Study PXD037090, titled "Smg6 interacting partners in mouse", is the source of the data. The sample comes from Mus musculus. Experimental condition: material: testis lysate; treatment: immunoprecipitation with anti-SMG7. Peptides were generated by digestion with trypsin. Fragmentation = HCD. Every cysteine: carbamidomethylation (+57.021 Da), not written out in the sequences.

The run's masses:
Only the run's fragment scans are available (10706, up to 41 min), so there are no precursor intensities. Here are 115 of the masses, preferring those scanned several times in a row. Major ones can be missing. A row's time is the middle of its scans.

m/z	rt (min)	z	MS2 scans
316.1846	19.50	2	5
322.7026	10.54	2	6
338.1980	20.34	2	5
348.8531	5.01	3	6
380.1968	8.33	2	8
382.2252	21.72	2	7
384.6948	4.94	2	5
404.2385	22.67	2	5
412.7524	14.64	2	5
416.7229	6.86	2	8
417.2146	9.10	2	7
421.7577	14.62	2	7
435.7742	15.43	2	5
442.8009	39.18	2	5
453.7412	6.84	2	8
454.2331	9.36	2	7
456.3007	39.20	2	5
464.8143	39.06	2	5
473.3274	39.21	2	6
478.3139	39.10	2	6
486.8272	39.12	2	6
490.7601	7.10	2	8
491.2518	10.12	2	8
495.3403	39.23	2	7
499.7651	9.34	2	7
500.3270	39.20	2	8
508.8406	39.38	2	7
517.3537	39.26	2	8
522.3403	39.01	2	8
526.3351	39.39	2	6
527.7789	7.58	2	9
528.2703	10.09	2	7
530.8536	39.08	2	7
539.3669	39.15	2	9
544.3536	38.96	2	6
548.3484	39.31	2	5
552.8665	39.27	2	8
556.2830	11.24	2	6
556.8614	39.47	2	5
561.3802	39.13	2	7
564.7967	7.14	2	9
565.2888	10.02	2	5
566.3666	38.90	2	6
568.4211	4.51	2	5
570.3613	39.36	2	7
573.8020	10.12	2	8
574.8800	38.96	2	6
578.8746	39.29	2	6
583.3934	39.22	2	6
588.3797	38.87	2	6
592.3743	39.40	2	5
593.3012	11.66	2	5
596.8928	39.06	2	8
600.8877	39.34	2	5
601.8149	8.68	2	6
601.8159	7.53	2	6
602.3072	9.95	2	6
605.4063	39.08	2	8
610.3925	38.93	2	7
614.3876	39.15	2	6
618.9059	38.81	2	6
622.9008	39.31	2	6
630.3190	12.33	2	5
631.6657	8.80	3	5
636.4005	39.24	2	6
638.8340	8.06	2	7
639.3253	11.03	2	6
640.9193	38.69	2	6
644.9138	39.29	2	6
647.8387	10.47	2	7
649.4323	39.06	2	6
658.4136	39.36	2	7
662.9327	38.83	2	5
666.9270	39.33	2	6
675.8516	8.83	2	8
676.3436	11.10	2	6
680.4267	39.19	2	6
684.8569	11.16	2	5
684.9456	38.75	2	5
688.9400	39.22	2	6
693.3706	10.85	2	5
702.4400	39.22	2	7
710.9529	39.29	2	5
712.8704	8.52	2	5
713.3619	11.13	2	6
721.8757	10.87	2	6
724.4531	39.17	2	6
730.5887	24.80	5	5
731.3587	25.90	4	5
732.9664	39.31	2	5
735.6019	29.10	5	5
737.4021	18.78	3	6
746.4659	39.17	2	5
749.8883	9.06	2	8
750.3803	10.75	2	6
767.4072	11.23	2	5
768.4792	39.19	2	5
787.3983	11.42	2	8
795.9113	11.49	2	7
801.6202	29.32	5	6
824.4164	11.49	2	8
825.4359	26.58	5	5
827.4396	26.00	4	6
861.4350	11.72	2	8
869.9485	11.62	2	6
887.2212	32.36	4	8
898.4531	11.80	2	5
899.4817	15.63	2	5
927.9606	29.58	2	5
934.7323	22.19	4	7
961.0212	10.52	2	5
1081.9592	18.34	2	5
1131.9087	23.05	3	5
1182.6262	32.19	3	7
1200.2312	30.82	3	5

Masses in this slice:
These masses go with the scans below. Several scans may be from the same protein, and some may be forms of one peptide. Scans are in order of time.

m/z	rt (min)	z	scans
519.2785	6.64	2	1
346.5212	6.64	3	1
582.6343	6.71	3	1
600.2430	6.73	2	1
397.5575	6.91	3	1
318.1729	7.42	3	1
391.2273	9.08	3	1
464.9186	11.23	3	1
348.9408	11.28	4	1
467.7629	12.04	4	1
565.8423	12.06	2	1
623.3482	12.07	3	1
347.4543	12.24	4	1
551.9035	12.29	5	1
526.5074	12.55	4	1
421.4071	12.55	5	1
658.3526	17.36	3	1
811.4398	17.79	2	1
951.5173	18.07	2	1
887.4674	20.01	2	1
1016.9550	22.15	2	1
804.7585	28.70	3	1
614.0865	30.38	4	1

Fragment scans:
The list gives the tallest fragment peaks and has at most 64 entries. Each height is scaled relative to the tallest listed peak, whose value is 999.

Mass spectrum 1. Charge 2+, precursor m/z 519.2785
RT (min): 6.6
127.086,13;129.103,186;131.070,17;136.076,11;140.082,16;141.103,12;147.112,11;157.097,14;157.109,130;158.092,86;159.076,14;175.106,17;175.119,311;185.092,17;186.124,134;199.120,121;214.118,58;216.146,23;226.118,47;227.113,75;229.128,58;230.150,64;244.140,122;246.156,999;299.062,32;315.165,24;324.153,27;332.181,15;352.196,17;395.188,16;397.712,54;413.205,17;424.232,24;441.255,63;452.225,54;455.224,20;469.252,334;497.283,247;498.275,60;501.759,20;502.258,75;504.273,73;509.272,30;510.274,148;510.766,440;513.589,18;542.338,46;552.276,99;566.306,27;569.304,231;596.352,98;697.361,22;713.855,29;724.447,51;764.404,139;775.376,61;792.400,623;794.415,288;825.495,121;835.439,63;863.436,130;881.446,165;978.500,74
Best match: RSPQPPEAR, confident, 99%
Protein: Insulin-like 3 (Insl3, O09107)
Peak annotations: 175.12: y1+ | 246.16: y2+ | 569.30: y5+ | 697.36: y6+ | 794.42: y7+ | 397.71: y7++ | 881.45: y8+ | 244.14: b2+ | 469.25: b4+ | 566.31: b5+ | 332.18: b6++ | 792.40: b7+ | 863.44: b8+ | 157.11: y1-H2O+ | 158.09: y1-NH3+ | 229.13: y2-NH3+ | 455.22: y4-NH3+ | 552.28: y5-NH3+ | 227.11: b2-NH3+ | 452.23: b4-NH3+ | 775.38: b7-NH3+ | 216.15: a2+ | 441.26: a4+ | 764.40: a7+ | 835.44: a8+ | 510.27: precursor-H2O++ | 510.77: precursor-NH3++ | 157.10: internal SP-CO | 185.09: internal SP | 226.12: internal PQ | 324.15: internal PPE

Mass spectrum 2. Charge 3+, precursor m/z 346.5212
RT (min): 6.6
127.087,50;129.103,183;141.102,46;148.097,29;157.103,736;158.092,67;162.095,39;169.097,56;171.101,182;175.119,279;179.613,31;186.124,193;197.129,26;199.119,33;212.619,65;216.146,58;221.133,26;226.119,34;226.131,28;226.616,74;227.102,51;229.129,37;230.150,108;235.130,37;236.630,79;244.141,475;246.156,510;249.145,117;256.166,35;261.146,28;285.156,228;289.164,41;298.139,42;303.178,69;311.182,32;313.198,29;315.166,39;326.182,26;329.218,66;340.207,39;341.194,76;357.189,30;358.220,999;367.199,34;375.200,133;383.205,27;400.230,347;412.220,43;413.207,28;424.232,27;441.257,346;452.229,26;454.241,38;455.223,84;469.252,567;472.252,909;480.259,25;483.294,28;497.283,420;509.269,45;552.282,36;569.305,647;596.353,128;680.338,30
Same neutral mass as scan 1, at another charge and at about the same time. The peaks in common include that scan's b2+, b4+, y1+, y2+ and y5+.
Best match: RSPQPPEAR, confident, 99%
Protein: Insulin-like 3 (Insl3, O09107)
Peak annotations: 175.12: y1+ | 246.16: y2+ | 375.20: y3+ | 472.25: y4+ | 236.63: y4++ | 569.31: y5+ | 285.16: y5++ | 244.14: b2+ | 341.19: b3+ | 171.10: b3++ | 469.25: b4+ | 235.13: b4++ | 158.09: y1-NH3+ | 229.13: y2-NH3+ | 357.19: y3-H2O+ | 454.24: y4-H2O+ | 455.22: y4-NH3+ | 552.28: y5-NH3+ | 680.34: y6-NH3+ | 226.13: b2-H2O+ | 162.10: b3-H2O++ | 452.23: b4-NH3+ | 226.62: b4-NH3++ | 216.15: a2+ | 313.20: a3+ | 441.26: a4+ | 226.12: internal PQ | 227.10: internal PE | 298.14: internal PEA

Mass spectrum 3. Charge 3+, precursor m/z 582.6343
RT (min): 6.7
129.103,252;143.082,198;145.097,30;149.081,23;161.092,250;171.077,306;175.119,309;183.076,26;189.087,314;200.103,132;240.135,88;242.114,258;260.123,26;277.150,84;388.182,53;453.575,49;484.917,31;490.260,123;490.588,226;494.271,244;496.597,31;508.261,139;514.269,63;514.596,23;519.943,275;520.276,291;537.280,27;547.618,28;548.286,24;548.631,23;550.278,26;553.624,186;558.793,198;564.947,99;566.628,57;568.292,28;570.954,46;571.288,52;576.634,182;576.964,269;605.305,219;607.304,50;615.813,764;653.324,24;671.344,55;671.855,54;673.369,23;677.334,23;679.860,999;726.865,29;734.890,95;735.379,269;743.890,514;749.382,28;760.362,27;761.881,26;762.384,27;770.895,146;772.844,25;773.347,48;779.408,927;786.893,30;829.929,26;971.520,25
Best match: STAQKNESARQQLER, confident, 99%
Protein: Myosin-11 (Myh11, O08638)
Peak annotations: 175.12: y1+ | 673.37: y5+ | 494.27: y8++ | 558.79: y9++ | 615.81: y10++ | 679.86: y11++ | 743.89: y12++ | 779.41: y13++ | 519.94: y13+++ | 829.93: y14++ | 553.62: y14+++ | 189.09: b2+ | 260.12: b3+ | 388.18: b4+ | 550.28: y9-NH3++ | 607.30: y10-NH3++ | 671.34: y11-NH3++ | 734.89: y12-H2O++ | 735.38: y12-NH3++ | 770.90: y13-NH3++ | 171.08: b2-H2O+ | 242.11: b3-H2O+ | 161.09: a2+ | 576.63: precursor-H2O+++ | 576.96: precursor-NH3+++ | 200.10: internal AQ | 520.28: y13+++ 13C

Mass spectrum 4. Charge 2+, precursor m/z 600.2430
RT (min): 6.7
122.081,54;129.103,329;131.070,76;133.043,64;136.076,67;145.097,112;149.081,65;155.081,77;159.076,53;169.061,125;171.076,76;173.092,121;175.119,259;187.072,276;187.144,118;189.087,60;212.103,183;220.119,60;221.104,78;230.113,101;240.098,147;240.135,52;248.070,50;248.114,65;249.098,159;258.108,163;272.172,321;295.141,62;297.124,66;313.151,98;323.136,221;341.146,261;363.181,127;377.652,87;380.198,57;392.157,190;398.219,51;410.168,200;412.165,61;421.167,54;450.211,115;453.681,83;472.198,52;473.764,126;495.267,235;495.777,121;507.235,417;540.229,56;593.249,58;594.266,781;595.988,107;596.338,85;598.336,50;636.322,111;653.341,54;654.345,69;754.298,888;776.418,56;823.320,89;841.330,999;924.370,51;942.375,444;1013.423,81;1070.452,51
Best match: EGATSCSGSGMR, confident, 99%
Protein: Zinc finger SWIM domain-containing protein 8 (Zswim8, Q3UHH1)
Peak annotations: 175.12: y1+ | 363.18: y3+ | 450.21: y4+ | 507.24: y5+ | 594.27: y6+ | 754.30: y7+ | 377.65: y7++ | 841.33: y8+ | 421.17: y8++ | 942.38: y9+ | 1013.42: y10+ | 187.07: b2+ | 258.11: b3+ | 823.32: y8-H2O+ | 412.17: y8-H2O++ | 924.37: y9-H2O+ | 169.06: b2-H2O+ | 240.10: b3-H2O+ | 341.15: b4-H2O+ | 159.08: a2+ | 230.11: a3+ | 145.10: internal AT-CO | 155.08: internal AT-H2O | 171.08: internal TS-H2O | 173.09: internal AT | 189.09: internal TS | 248.07: internal SC | 133.04: C(cam) immonium

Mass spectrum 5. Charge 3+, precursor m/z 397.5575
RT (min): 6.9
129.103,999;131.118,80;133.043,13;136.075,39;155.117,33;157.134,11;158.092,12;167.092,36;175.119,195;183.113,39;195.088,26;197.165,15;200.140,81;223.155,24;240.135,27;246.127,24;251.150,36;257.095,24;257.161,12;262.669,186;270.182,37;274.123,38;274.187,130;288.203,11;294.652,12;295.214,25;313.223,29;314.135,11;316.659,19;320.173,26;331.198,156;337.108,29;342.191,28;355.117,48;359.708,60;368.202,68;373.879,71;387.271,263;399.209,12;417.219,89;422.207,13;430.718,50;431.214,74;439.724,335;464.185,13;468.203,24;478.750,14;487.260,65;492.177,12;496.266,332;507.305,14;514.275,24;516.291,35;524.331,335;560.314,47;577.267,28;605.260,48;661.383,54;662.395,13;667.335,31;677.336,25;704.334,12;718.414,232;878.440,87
Best match: AKLCGHHLVR, confident, 99%
Protein: Insulin-like 3 (Insl3, O09107)
Peak annotations: 175.12: y1+ | 274.19: y2+ | 387.27: y3+ | 524.33: y4+ | 262.67: y4++ | 661.38: y5+ | 331.20: y5++ | 718.41: y6+ | 359.71: y6++ | 878.44: y7+ | 439.72: y7++ | 496.27: y8++ | 560.31: y9++ | 373.88: y9+++ | 200.14: b2+ | 313.22: b3+ | 667.34: b6+ | 158.09: y1-NH3+ | 257.16: y2-NH3+ | 507.31: y4-NH3+ | 431.21: y7-NH3++ | 183.11: b2-NH3+ | 295.21: b3-H2O+ | 167.09: internal GH-CO | 195.09: internal GH | 223.16: internal HL-CO | 246.13: internal LC-CO | 251.15: internal HL | 274.12: internal LC | 355.12: internal CGH | 468.20: internal LCGH | 492.18: internal CGHH | 133.04: C(cam) immonium

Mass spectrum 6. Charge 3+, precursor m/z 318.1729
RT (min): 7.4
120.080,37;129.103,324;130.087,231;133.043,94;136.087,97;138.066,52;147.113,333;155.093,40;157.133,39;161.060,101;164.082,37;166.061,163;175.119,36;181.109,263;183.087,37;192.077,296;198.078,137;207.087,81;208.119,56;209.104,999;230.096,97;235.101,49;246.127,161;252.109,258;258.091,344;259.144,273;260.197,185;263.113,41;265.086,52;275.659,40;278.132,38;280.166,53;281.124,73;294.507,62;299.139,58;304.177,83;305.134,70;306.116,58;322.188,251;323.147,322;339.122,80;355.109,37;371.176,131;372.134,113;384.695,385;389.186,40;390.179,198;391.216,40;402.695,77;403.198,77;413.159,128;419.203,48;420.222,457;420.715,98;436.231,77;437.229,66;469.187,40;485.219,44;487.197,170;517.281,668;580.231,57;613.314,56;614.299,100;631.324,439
Best match: LAHNPCIK, confident, 99%
Protein: GLIPR1-like protein 1 (Glipr1l1, Q9DAG6)
Peak annotations: 147.11: y1+ | 260.20: y2+ | 517.28: y4+ | 259.14: y4++ | 631.32: y5+ | 384.70: y6++ | 322.19: b3+ | 436.23: b4+ | 129.10: y1-H2O+ | 130.09: y1-NH3+ | 403.20: y3-NH3+ | 614.30: y5-NH3+ | 304.18: b3-H2O+ | 419.20: b4-NH3+ | 157.13: a2+ | 323.15: internal AHN | 371.18: internal PCI | 372.13: internal NPC | 485.22: internal NPCI | 133.04: C(cam) immonium

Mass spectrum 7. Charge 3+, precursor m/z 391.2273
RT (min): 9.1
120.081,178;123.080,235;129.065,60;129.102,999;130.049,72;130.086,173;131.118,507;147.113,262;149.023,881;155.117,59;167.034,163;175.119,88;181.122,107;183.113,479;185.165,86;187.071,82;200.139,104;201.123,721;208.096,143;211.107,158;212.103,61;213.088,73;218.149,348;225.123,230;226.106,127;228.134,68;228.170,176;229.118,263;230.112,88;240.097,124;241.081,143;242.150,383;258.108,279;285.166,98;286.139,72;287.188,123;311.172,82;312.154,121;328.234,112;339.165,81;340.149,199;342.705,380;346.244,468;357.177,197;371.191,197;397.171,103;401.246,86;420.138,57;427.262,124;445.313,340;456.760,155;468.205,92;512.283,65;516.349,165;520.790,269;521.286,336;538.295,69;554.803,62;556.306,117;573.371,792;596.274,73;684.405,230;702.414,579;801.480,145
Best match: LQEVEGAVKAK, confident, 99%
Protein: Myosin-11 (Myh11, O08638)
Peak annotations: 147.11: y1+ | 218.15: y2+ | 346.24: y3+ | 445.31: y4+ | 516.35: y5+ | 573.37: y6+ | 287.19: y6++ | 702.41: y7+ | 801.48: y8+ | 401.25: y8++ | 242.15: b2+ | 371.19: b3+ | 129.10: y1-H2O+ | 130.09: y1-NH3+ | 200.14: y2-H2O+ | 201.12: y2-NH3+ | 328.23: y3-H2O+ | 684.41: y7-H2O+ | 342.71: y7-H2O++ | 456.76: y9-H2O++ | 520.79: y10-H2O++ | 521.29: y10-NH3++ | 225.12: b2-NH3+ | 129.07: internal GA | 187.07: internal EG | 211.11: internal EV-H2O | 228.13: internal GAV | 228.17: internal VK | 229.12: internal EV | 230.11: internal QE-CO | 240.10: internal QE-H2O | 258.11: internal QE | 286.14: internal VEG | 339.17: internal QEV-H2O | 357.18: internal QEV

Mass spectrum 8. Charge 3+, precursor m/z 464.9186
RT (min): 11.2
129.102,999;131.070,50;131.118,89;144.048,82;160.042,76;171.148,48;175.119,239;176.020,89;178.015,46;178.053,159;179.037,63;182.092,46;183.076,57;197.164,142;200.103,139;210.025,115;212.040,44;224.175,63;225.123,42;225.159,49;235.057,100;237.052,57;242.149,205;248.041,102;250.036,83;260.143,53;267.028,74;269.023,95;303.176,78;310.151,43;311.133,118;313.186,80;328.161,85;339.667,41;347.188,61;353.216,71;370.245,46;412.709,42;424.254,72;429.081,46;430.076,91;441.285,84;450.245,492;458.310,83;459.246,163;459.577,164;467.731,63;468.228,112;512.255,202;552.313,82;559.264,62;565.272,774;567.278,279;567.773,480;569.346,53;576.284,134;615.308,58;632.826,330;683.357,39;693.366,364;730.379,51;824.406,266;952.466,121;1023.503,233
Best match: KLQAQMKDFQR, confident, 99%
Protein: Myosin-11 (Myh11, O08638)
Peak annotations: 175.12: y1+ | 303.18: y2+ | 450.25: y3+ | 565.27: y4+ | 693.37: y5+ | 347.19: y5++ | 824.41: y6+ | 412.71: y6++ | 952.47: y7+ | 1023.50: y8+ | 512.26: y8++ | 576.28: y9++ | 632.83: y10++ | 370.25: b3+ | 441.29: b4+ | 467.73: y7-H2O++ | 468.23: y7-NH3++ | 567.28: y9-H2O++ | 567.77: y9-NH3++ | 224.18: b2-H2O+ | 225.16: b2-NH3+ | 353.22: b3-NH3+ | 424.25: b4-NH3+ | 552.31: b5-NH3+ | 683.36: b6-NH3+ | 459.25: precursor-NH3+++ | 200.10: internal QA | 242.15: internal LQ | 260.14: internal MK | 313.19: internal LQA | 328.16: internal QAQ | 459.58: precursor-NH3+++ 13C

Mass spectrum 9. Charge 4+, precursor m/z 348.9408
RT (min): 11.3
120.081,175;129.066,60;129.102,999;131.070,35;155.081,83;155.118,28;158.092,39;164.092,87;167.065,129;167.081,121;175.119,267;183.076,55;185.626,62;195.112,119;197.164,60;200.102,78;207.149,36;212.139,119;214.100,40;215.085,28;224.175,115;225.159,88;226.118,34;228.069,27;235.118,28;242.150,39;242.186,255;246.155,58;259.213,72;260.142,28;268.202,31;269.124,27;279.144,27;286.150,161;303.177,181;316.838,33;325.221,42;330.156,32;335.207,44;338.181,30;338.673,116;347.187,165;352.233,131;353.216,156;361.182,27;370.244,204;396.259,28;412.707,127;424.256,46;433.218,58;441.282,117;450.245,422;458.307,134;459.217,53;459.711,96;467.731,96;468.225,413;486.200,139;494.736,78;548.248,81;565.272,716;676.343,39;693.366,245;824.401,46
Same neutral mass as scan 8, in a different charge state and at about the same time. Recurring here: that scan's y1+, y2+, y3+, y4+, y5+, y5++, y6+ and y6++.
Best match: KLQAQMKDFQR, confident, 99%
Protein: Myosin-11 (Myh11, O08638)
Peak annotations: 175.12: y1+ | 303.18: y2+ | 450.25: y3+ | 565.27: y4+ | 693.37: y5+ | 347.19: y5++ | 824.40: y6+ | 412.71: y6++ | 242.19: b2+ | 370.24: b3+ | 185.63: b3++ | 441.28: b4+ | 158.09: y1-NH3+ | 286.15: y2-NH3+ | 433.22: y3-NH3+ | 548.25: y4-NH3+ | 676.34: y5-NH3+ | 338.18: y5-H2O++ | 338.67: y5-NH3++ | 467.73: y7-H2O++ | 468.23: y7-NH3++ | 224.18: b2-H2O+ | 225.16: b2-NH3+ | 352.23: b3-H2O+ | 353.22: b3-NH3+ | 424.26: b4-NH3+ | 212.14: b4-H2O++ | 200.10: internal QA | 242.15: internal LQ | 260.14: internal MK | 120.08: F immonium

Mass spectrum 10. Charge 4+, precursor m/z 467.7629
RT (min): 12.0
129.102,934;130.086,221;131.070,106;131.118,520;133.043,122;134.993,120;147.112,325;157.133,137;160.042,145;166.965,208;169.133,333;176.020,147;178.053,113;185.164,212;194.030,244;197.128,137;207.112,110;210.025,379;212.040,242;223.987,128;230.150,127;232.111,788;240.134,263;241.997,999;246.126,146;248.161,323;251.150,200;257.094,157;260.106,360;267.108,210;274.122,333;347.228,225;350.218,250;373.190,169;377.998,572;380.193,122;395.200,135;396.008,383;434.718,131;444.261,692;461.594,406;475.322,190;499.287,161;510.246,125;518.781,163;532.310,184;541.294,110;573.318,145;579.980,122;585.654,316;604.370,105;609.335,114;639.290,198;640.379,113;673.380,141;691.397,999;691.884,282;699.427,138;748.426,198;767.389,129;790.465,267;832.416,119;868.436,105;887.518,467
Best match: LCVLHEKTPVSEKVTK, confident, 99%
Protein: Albumin (ALB, P02769, Bos taurus), a common contaminant
Peak annotations: 147.11: y1+ | 248.16: y2+ | 347.23: y3+ | 475.32: y4+ | 604.37: y5+ | 691.40: y6+ | 790.47: y7+ | 887.52: y8+ | 444.26: y8++ | 691.88: y12++ | 461.59: y12+++ | 748.43: y13++ | 499.29: y13+++ | 532.31: y14+++ | 585.65: y15+++ | 274.12: b2+ | 373.19: b3+ | 129.10: y1-H2O+ | 130.09: y1-NH3+ | 230.15: y2-H2O+ | 246.13: a2+ | 350.22: internal VLH | 380.19: internal LHE | 395.20: internal HEK | 510.25: internal CVLH | 541.29: internal PVSEK | 133.04: C(cam) immonium

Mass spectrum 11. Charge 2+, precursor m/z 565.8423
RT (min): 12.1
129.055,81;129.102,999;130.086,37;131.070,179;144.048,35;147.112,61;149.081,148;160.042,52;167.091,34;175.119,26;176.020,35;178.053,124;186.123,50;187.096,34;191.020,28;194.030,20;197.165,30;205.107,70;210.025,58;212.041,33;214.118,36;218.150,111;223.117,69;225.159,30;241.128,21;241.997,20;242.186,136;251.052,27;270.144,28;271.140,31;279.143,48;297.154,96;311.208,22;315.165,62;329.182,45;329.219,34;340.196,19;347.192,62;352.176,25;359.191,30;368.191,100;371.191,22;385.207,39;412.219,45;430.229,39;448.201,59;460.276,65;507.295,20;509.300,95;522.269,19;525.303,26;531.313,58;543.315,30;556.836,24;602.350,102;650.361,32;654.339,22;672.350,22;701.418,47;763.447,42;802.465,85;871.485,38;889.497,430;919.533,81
Best match: LKSTVAALEAK, confident, 99%
Protein: Myosin-11 (Myh11, O08638)
Peak annotations: 147.11: y1+ | 218.15: y2+ | 347.19: y3+ | 460.28: y4+ | 531.31: y5+ | 602.35: y6+ | 701.42: y7+ | 802.47: y8+ | 889.50: y9+ | 509.30: y10++ | 242.19: b2+ | 329.22: b3+ | 129.10: y1-H2O+ | 130.09: y1-NH3+ | 329.18: y3-H2O+ | 871.49: y9-H2O+ | 225.16: b2-NH3+ | 311.21: b3-H2O+ | 556.84: precursor-H2O++ | 359.19: internal STVA | 385.21: internal AALE

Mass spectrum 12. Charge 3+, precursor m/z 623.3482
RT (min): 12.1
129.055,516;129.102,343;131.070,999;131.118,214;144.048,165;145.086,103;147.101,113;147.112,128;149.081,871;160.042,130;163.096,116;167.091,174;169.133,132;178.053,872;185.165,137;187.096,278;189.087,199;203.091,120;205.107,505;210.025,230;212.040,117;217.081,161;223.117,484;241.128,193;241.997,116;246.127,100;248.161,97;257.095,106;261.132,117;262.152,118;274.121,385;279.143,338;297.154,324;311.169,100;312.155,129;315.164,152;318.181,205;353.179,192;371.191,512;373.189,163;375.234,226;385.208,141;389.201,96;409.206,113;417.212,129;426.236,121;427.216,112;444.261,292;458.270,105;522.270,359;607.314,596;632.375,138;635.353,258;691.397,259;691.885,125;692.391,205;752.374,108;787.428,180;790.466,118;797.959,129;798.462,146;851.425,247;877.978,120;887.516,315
Same neutral mass as scan 10, at another charge and at about the same time. Recurring here: that scan's b3+, y1+, y2+, y6+, y7+, y8+, y8++ and y12++.
Best match: LCVLHEKTPVSEKVTK, confident, 99%
Protein: Albumin (ALB, P02769, Bos taurus), a common contaminant
Peak annotations: 147.11: y1+ | 248.16: y2+ | 691.40: y6+ | 790.47: y7+ | 887.52: y8+ | 444.26: y8++ | 691.89: y12++ | 797.96: y14++ | 877.98: y15++ | 274.12: b2+ | 373.19: b3+ | 752.37: b6+ | 129.10: y1-H2O+ | 246.13: a2+ | 692.39: y12++ 13C | 798.46: y14++ 13C

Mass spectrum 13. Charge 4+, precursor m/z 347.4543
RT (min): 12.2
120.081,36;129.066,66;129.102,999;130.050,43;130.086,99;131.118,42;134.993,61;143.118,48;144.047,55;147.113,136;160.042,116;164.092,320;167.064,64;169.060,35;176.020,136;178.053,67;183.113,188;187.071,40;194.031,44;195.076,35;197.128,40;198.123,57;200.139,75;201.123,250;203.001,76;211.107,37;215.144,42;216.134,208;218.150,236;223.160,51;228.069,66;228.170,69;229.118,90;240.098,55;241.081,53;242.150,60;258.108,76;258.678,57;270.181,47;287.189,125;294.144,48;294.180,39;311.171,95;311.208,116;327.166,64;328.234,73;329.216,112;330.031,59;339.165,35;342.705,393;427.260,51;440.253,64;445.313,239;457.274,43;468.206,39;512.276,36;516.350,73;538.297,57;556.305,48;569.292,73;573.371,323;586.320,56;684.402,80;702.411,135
Relative to scan 7, this peptide measures about 215.13 Da heavier. Shared peaks include scan 7's y1+, y2+, y4+, y5+, y6+, y6++ and y7+. Shifted by that mass: that scan's b2+ to 457.27 (b4+ here), b3+ to 586.32 (b5+ here).
Best match: SKLQEVEGAVKAK, confident, 99%
Protein: Myosin-11 (Myh11, O08638)
Peak annotations: 147.11: y1+ | 218.15: y2+ | 445.31: y4+ | 223.16: y4++ | 516.35: y5+ | 258.68: y5++ | 573.37: y6+ | 287.19: y6++ | 702.41: y7+ | 216.13: b2+ | 329.22: b3+ | 457.27: b4+ | 586.32: b5+ | 129.10: y1-H2O+ | 130.09: y1-NH3+ | 200.14: y2-H2O+ | 201.12: y2-NH3+ | 328.23: y3-H2O+ | 684.40: y7-H2O+ | 342.71: y7-H2O++ | 198.12: b2-H2O+ | 311.21: b3-H2O+ | 440.25: b4-NH3+ | 569.29: b5-NH3+ | 512.28: b10-H2O++ | 129.07: internal GA | 169.06: internal EG-H2O | 187.07: internal EG | 211.11: internal EV-H2O | 228.17: internal VK | 229.12: internal EV | 240.10: internal QE-H2O | 242.15: internal LQ | 258.11: internal QE

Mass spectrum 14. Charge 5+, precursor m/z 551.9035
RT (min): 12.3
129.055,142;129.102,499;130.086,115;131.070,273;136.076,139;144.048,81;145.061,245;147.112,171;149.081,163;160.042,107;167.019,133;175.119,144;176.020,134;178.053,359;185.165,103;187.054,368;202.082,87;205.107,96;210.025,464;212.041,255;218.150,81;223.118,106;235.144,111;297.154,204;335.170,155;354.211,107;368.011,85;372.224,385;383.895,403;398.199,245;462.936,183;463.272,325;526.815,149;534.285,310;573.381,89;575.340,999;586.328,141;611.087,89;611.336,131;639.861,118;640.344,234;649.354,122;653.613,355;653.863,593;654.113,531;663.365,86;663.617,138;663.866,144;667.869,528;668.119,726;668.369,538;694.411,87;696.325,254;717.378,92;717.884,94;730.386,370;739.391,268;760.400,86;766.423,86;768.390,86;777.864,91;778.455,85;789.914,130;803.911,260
Best match: SGGLEESRPRPLPTEPAVRPKEPGAK, fairly confident, 90%
Protein: Zinc finger SWIM domain-containing protein 8 (Zswim8, Q3UHH1)
Peak annotations: 147.11: y1+ | 218.15: y2+ | 372.22: y4+ | 526.82: y10++ | 575.34: y11++ | 383.90: y11+++ | 639.86: y12++ | 145.06: b2+ | 202.08: b3+ | 640.34: b12++ | 739.39: b14++ | 803.91: b15++ | 129.10: y1-H2O+ | 130.09: y1-NH3+ | 354.21: y4-H2O+ | 297.15: b4-H2O+ | 730.39: b14-H2O++

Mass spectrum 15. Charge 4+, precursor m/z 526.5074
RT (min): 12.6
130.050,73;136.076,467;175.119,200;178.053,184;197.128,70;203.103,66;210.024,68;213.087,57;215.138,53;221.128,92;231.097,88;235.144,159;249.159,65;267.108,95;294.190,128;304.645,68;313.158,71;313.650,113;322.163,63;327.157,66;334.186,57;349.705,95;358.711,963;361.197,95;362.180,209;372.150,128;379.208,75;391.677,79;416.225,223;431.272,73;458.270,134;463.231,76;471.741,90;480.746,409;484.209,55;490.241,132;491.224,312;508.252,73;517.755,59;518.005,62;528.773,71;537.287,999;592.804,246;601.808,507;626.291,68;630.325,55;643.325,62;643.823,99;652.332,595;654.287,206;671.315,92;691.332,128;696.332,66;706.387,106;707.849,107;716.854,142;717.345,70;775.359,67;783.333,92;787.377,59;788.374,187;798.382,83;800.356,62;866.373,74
Best match: QLHEYETELEDERKQR, confident, 99%
Protein: Myosin-11 (Myh11, O08638)
Peak annotations: 175.12: y1+ | 431.27: y3+ | 294.19: y4++ | 358.71: y5++ | 416.23: y6++ | 480.75: y7++ | 537.29: y8++ | 601.81: y9++ | 652.33: y10++ | 716.85: y11++ | 798.38: y12++ | 379.21: b3+ | 508.25: b4+ | 671.32: b5+ | 800.36: b6+ | 349.71: y5-H2O++ | 471.74: y7-H2O++ | 528.77: y8-NH3++ | 592.80: y9-H2O++ | 643.33: y10-H2O++ | 643.82: y10-NH3++ | 707.85: y11-H2O++ | 361.20: b3-H2O+ | 362.18: b3-NH3+ | 490.24: b4-H2O+ | 491.22: b4-NH3+ | 654.29: b5-NH3+ | 327.16: b5-H2O++ | 783.33: b6-NH3+ | 391.68: b6-H2O++ | 203.10: internal ET-CO | 213.09: internal ET-H2O | 231.10: internal ET | 267.11: internal HE | 136.08: Y immonium

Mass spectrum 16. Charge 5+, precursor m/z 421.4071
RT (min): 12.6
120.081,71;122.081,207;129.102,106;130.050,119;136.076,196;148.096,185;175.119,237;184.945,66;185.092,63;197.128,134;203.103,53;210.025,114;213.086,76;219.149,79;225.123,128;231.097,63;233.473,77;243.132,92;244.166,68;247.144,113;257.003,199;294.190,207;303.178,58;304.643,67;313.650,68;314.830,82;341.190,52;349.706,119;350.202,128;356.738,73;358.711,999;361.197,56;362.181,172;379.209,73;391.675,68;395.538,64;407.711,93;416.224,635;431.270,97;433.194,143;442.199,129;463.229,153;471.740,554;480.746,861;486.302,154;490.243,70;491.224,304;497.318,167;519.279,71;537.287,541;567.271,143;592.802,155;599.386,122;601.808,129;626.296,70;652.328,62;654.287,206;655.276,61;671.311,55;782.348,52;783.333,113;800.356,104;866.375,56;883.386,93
The same neutral mass as scan 15, in a different charge state and at about the same time. Recurring here: scan 15's y3+, y4++, y5++, y6++, y7++, y8++, y9++ and y10++.
Best match: QLHEYETELEDERKQR, confident, 99%
Protein: Myosin-11 (Myh11, O08638)
Peak annotations: 175.12: y1+ | 303.18: y2+ | 431.27: y3+ | 294.19: y4++ | 358.71: y5++ | 416.22: y6++ | 480.75: y7++ | 537.29: y8++ | 601.81: y9++ | 652.33: y10++ | 379.21: b3+ | 671.31: b5+ | 800.36: b6+ | 349.71: y5-H2O++ | 350.20: y5-NH3++ | 407.71: y6-NH3++ | 471.74: y7-H2O++ | 592.80: y9-H2O++ | 225.12: b2-NH3+ | 361.20: b3-H2O+ | 362.18: b3-NH3+ | 490.24: b4-H2O+ | 491.22: b4-NH3+ | 654.29: b5-NH3+ | 782.35: b6-H2O+ | 783.33: b6-NH3+ | 391.68: b6-H2O++ | 883.39: b7-H2O+ | 442.20: b7-H2O++ | 203.10: internal ET-CO | 213.09: internal ET-H2O | 231.10: internal ET | 243.13: internal EL | 136.08: Y immonium

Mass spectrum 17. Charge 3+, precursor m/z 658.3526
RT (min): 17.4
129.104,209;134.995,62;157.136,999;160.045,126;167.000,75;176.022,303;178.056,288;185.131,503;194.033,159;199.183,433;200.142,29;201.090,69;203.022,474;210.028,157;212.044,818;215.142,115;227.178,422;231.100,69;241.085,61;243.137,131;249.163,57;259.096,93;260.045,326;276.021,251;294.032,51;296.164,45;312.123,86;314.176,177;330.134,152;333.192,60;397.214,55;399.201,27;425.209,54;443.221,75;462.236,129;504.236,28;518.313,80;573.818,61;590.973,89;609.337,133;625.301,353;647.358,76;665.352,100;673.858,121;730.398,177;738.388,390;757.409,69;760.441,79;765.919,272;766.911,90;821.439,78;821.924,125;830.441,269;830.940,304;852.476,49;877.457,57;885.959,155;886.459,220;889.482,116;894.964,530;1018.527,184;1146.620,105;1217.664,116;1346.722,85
Best match: ALEEALEAKEELERTNK, fairly confident, 90%
Protein: Myosin-11 (Myh11, O08638)
Peak annotations: 518.31: y4+ | 647.36: y5+ | 760.44: y6+ | 889.48: y7+ | 1018.53: y8+ | 1146.62: y9+ | 573.82: y9++ | 1217.66: y10+ | 609.34: y10++ | 1346.72: y11+ | 673.86: y11++ | 730.40: y12++ | 765.92: y13++ | 830.44: y14++ | 894.96: y15++ | 185.13: b2+ | 314.18: b3+ | 443.22: b4+ | 129.10: y1-H2O+ | 665.35: y11-NH3++ | 757.41: y13-NH3++ | 821.44: y14-H2O++ | 821.92: y14-NH3++ | 885.96: y15-H2O++ | 886.46: y15-NH3++ | 296.16: b3-H2O+ | 425.21: b4-H2O+ | 738.39: b7-H2O+ | 157.14: a2+ | 312.12: internal EEA-H2O | 330.13: internal EEA | 830.94: y14++ 13C

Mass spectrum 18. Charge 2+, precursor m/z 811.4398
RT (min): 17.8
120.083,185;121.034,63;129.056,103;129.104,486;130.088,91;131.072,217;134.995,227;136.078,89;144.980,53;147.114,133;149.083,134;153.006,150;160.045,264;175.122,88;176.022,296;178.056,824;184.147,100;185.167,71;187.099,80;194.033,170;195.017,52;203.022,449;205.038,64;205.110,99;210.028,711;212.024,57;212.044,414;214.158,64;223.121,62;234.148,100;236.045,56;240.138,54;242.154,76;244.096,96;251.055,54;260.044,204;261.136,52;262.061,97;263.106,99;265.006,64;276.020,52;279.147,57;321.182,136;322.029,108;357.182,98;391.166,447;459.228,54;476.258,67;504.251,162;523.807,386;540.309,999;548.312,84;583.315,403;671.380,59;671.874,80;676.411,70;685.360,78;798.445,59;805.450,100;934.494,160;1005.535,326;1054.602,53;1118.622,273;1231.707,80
Best match: FDQLLAEEKNISSK, fairly confident, 90%
Protein: Myosin-11 (Myh11, O08638)
Peak annotations: 147.11: y1+ | 234.15: y2+ | 321.18: y3+ | 548.31: y5+ | 676.41: y6+ | 805.45: y7+ | 934.49: y8+ | 1005.54: y9+ | 1118.62: y10+ | 1231.71: y11+ | 263.11: b2+ | 391.17: b3+ | 504.25: b4+ | 129.10: y1-H2O+ | 130.09: y1-NH3+ | 671.38: y12-H2O++ | 671.87: y12-NH3++ | 476.26: a4+ | 357.18: internal DQL | 120.08: F immonium

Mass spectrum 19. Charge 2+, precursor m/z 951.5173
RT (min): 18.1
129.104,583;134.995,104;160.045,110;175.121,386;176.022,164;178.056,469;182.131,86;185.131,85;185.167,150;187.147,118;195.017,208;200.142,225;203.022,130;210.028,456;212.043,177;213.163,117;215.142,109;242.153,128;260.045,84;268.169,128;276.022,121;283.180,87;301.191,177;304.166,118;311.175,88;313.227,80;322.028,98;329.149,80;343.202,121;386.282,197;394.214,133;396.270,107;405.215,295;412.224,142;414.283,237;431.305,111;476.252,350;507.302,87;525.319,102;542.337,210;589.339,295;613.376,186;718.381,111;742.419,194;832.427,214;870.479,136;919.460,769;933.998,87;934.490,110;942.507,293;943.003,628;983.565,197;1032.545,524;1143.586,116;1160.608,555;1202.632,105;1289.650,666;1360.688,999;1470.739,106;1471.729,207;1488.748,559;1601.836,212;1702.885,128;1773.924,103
Best match: KATLQAEQLSNELATER, fairly confident, 90%
Protein: Myosin-11 (Myh11, O08638)
Peak annotations: 175.12: y1+ | 304.17: y2+ | 405.22: y3+ | 476.25: y4+ | 589.34: y5+ | 718.38: y6+ | 832.43: y7+ | 919.46: y8+ | 1032.55: y9+ | 1160.61: y10+ | 1289.65: y11+ | 1360.69: y12+ | 1488.75: y13+ | 1601.84: y14+ | 1702.89: y15+ | 1773.92: y16+ | 200.14: b2+ | 301.19: b3+ | 542.34: b5+ | 613.38: b6+ | 742.42: b7+ | 870.48: b8+ | 983.57: b9+ | 1143.59: y10-NH3+ | 1470.74: y13-H2O+ | 1471.73: y13-NH3+ | 182.13: b2-H2O+ | 283.18: b3-H2O+ | 396.27: b4-H2O+ | 942.51: precursor-H2O++ | 943.00: precursor-NH3++ | 185.13: internal LA | 187.15: internal TL-CO | 215.14: internal TL | 242.15: internal LQ | 329.15: internal QAE | 343.20: internal TLQ

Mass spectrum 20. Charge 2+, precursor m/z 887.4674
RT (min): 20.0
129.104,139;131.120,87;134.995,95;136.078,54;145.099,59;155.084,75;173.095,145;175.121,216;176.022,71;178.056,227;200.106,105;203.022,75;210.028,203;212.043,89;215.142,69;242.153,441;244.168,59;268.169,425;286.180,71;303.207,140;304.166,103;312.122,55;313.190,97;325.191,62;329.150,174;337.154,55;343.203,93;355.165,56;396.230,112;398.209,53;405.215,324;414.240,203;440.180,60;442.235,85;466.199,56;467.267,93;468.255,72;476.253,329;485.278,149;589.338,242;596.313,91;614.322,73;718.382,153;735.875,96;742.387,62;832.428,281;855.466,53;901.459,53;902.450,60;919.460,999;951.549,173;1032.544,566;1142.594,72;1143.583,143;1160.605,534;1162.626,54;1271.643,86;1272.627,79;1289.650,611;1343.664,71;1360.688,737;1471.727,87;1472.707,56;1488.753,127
Against scan 19, this peptide measures about 128.10 Da lighter. Recurring here: that scan's y6+, y7+, y8+, y9+, y10+, y11+, y12+ and y13+. Shifted by that mass: that scan's b3+ to 173.10 (b2+ here), b5+ to 414.24 (b4+ here), b6+ to 485.28 (b5+ here), b7+ to 614.32 (b6+ here), b8+ to 742.39 (b7+ here).
Best match: ATLQAEQLSNELATER, fairly confident, 90%
Protein: Myosin-11 (Myh11, O08638)
Peak annotations: 175.12: y1+ | 304.17: y2+ | 405.22: y3+ | 476.25: y4+ | 589.34: y5+ | 718.38: y6+ | 832.43: y7+ | 919.46: y8+ | 1032.54: y9+ | 1160.61: y10+ | 1289.65: y11+ | 1360.69: y12+ | 1488.75: y13+ | 173.10: b2+ | 286.18: b3+ | 414.24: b4+ | 485.28: b5+ | 614.32: b6+ | 742.39: b7+ | 855.47: b8+ | 1142.59: y10-H2O+ | 1143.58: y10-NH3+ | 1271.64: y11-H2O+ | 1272.63: y11-NH3+ | 1343.66: y12-NH3+ | 1471.73: y13-NH3+ | 735.88: y13-H2O++ | 155.08: b2-H2O+ | 268.17: b3-H2O+ | 396.23: b4-H2O+ | 467.27: b5-H2O+ | 468.26: b5-NH3+ | 596.31: b6-H2O+ | 145.10: a2+ | 200.11: internal QA | 215.14: internal TL | 242.15: internal LQ | 313.19: internal LQA | 325.19: internal TLQ-H2O | 329.15: internal QAE | 343.20: internal TLQ | 442.24: internal LQAE

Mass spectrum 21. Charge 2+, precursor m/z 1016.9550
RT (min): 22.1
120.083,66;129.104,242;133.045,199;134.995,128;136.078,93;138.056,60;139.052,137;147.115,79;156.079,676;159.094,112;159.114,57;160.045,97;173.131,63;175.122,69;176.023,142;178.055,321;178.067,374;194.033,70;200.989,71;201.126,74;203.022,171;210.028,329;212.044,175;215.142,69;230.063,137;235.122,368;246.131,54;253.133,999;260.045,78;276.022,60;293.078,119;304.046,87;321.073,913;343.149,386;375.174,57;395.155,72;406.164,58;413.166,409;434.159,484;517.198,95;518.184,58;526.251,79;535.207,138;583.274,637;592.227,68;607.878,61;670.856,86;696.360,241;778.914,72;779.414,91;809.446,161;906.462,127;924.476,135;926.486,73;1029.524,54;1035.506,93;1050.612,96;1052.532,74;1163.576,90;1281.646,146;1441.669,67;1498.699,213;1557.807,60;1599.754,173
Best match: CCLTGCTQQDLLGLCPH, fairly confident, 90%
Protein: Insulin-like 3 (Insl3, O09107)
Peak annotations: 156.08: y1+ | 253.13: y2+ | 413.17: y3+ | 526.25: y4+ | 583.27: y5+ | 696.36: y6+ | 809.45: y7+ | 924.48: y8+ | 1052.53: y9+ | 1281.65: y11+ | 1441.67: y12+ | 1498.70: y13+ | 1599.75: y14+ | 321.07: b2+ | 434.16: b3+ | 535.21: b4+ | 592.23: b5+ | 235.12: y2-H2O+ | 395.16: y3-H2O+ | 906.46: y8-H2O+ | 1035.51: y9-NH3+ | 1163.58: y10-NH3+ | 517.20: b4-H2O+ | 133.05: a1+ | 293.08: a2+ | 406.16: a3+ | 215.14: internal LT | 375.17: internal CLT

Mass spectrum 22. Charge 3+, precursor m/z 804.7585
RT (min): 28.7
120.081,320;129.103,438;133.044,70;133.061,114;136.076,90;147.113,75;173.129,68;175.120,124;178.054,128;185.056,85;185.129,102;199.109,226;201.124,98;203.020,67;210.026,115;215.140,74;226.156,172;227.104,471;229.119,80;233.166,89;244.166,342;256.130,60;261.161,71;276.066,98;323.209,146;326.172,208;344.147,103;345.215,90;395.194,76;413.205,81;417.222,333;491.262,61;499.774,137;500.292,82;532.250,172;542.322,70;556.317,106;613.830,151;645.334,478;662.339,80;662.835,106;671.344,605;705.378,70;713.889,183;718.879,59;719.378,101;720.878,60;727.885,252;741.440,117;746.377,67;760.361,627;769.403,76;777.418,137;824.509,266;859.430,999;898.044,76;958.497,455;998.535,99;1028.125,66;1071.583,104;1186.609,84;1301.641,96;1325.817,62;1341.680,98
Best match: TKNRLQQELDDLVVDLDNQR, confident, 99%
Protein: Myosin-11 (Myh11, O08638)
Peak annotations: 175.12: y1+ | 417.22: y3+ | 532.25: y4+ | 645.33: y5+ | 760.36: y6+ | 859.43: y7+ | 958.50: y8+ | 1071.58: y9+ | 1186.61: y10+ | 1301.64: y11+ | 500.29: b4+ | 741.44: b6+ | 998.54: b8+ | 499.77: b8++ | 556.32: b9++ | 613.83: b10++ | 1341.68: b11+ | 671.34: b11++ | 727.89: b12++ | 777.42: b13++ | 491.26: b8-NH3++ | 662.34: b11-H2O++ | 662.84: b11-NH3++ | 718.88: b12-H2O++ | 719.38: b12-NH3++ | 201.12: internal LD-CO | 229.12: internal LD | 344.15: internal LDD

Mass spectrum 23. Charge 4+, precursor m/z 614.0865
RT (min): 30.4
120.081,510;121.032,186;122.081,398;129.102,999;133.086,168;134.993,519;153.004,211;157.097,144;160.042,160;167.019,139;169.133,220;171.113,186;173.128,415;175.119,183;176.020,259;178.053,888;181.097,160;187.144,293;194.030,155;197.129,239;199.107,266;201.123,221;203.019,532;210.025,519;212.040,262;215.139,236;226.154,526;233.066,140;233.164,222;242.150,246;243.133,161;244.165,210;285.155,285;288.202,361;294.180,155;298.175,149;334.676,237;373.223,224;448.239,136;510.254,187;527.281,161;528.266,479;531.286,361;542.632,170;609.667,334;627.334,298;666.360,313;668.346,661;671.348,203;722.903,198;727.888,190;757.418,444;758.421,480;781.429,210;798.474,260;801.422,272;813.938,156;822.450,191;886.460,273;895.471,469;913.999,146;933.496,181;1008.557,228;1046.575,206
Best match: VPTITDPKFIDAFLNIHNELR, confident, 99%
Protein: GLIPR1-like protein 1 (Glipr1l1, Q9DAG6)
Peak annotations: 175.12: y1+ | 288.20: y2+ | 531.29: y4+ | 668.35: y5+ | 334.68: y5++ | 781.43: y6+ | 895.47: y7+ | 448.24: y7++ | 1008.56: y8+ | 671.35: y11++ | 727.89: y12++ | 801.42: y13++ | 914.00: y15++ | 609.67: y15+++ | 197.13: b2+ | 298.18: b3+ | 627.33: b6+ | 169.13: a2+ | 373.22: internal PKF | 528.27: internal PTITD | 120.08: F immonium

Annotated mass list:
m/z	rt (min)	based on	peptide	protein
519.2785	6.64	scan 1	RSPQPPEAR	Insl3
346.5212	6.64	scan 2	RSPQPPEAR	Insl3
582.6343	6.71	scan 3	STAQKNESARQQLER	Myh11
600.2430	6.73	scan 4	EGATSCSGSGMR	Zswim8
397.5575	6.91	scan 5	AKLCGHHLVR	Insl3
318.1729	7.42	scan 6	LAHNPCIK	Glipr1l1
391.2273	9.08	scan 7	LQEVEGAVKAK	Myh11
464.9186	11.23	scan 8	KLQAQMKDFQR	Myh11
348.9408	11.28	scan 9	KLQAQMKDFQR	Myh11
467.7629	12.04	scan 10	LCVLHEKTPVSEKVTK	ALB of Bos taurus, a contaminant
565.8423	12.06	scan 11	LKSTVAALEAK	Myh11
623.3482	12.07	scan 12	LCVLHEKTPVSEKVTK	ALB of Bos taurus, a contaminant
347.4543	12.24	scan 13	SKLQEVEGAVKAK	Myh11
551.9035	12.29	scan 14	SGGLEESRPRPLPTEPAVRPKEPGAK	Zswim8
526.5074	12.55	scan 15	QLHEYETELEDERKQR	Myh11
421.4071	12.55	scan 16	QLHEYETELEDERKQR	Myh11
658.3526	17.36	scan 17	ALEEALEAKEELERTNK	Myh11
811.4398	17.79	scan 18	FDQLLAEEKNISSK	Myh11
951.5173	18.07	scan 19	KATLQAEQLSNELATER	Myh11
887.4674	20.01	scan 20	ATLQAEQLSNELATER	Myh11
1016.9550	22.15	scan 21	CCLTGCTQQDLLGLCPH	Insl3
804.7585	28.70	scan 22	TKNRLQQELDDLVVDLDNQR	Myh11
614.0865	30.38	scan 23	VPTITDPKFIDAFLNIHNELR	Glipr1l1

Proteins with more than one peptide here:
- Scans 1, 2, 5 and 21: 3 peptides of Insulin-like 3 (Insl3, O09107). These scans cover residues 17-35 and 106-122 of its 122 residues.
- Scans 3, 7, 8, 9, 11, 13, 15, 16, 17, 18, 19, 20 and 22: 11 peptides of Myosin-11 (Myh11, O08638). These scans cover residues 1421-1440, 1453-1466, 1491-1507, 1597-1612, 1649-1659, 1761-1792 and 1799-1822 of its 1972 residues.
- Scans 4 and 14: 2 peptides of Zinc finger SWIM domain-containing protein 8 (Zswim8, Q3UHH1). These scans cover residues 521-546 and 1439-1450 of its 1832 residues.
- Scans 6 and 23: 2 peptides of GLIPR1-like protein 1 (Glipr1l1, Q9DAG6). These scans cover residues 33-53 and 85-92 of its 236 residues.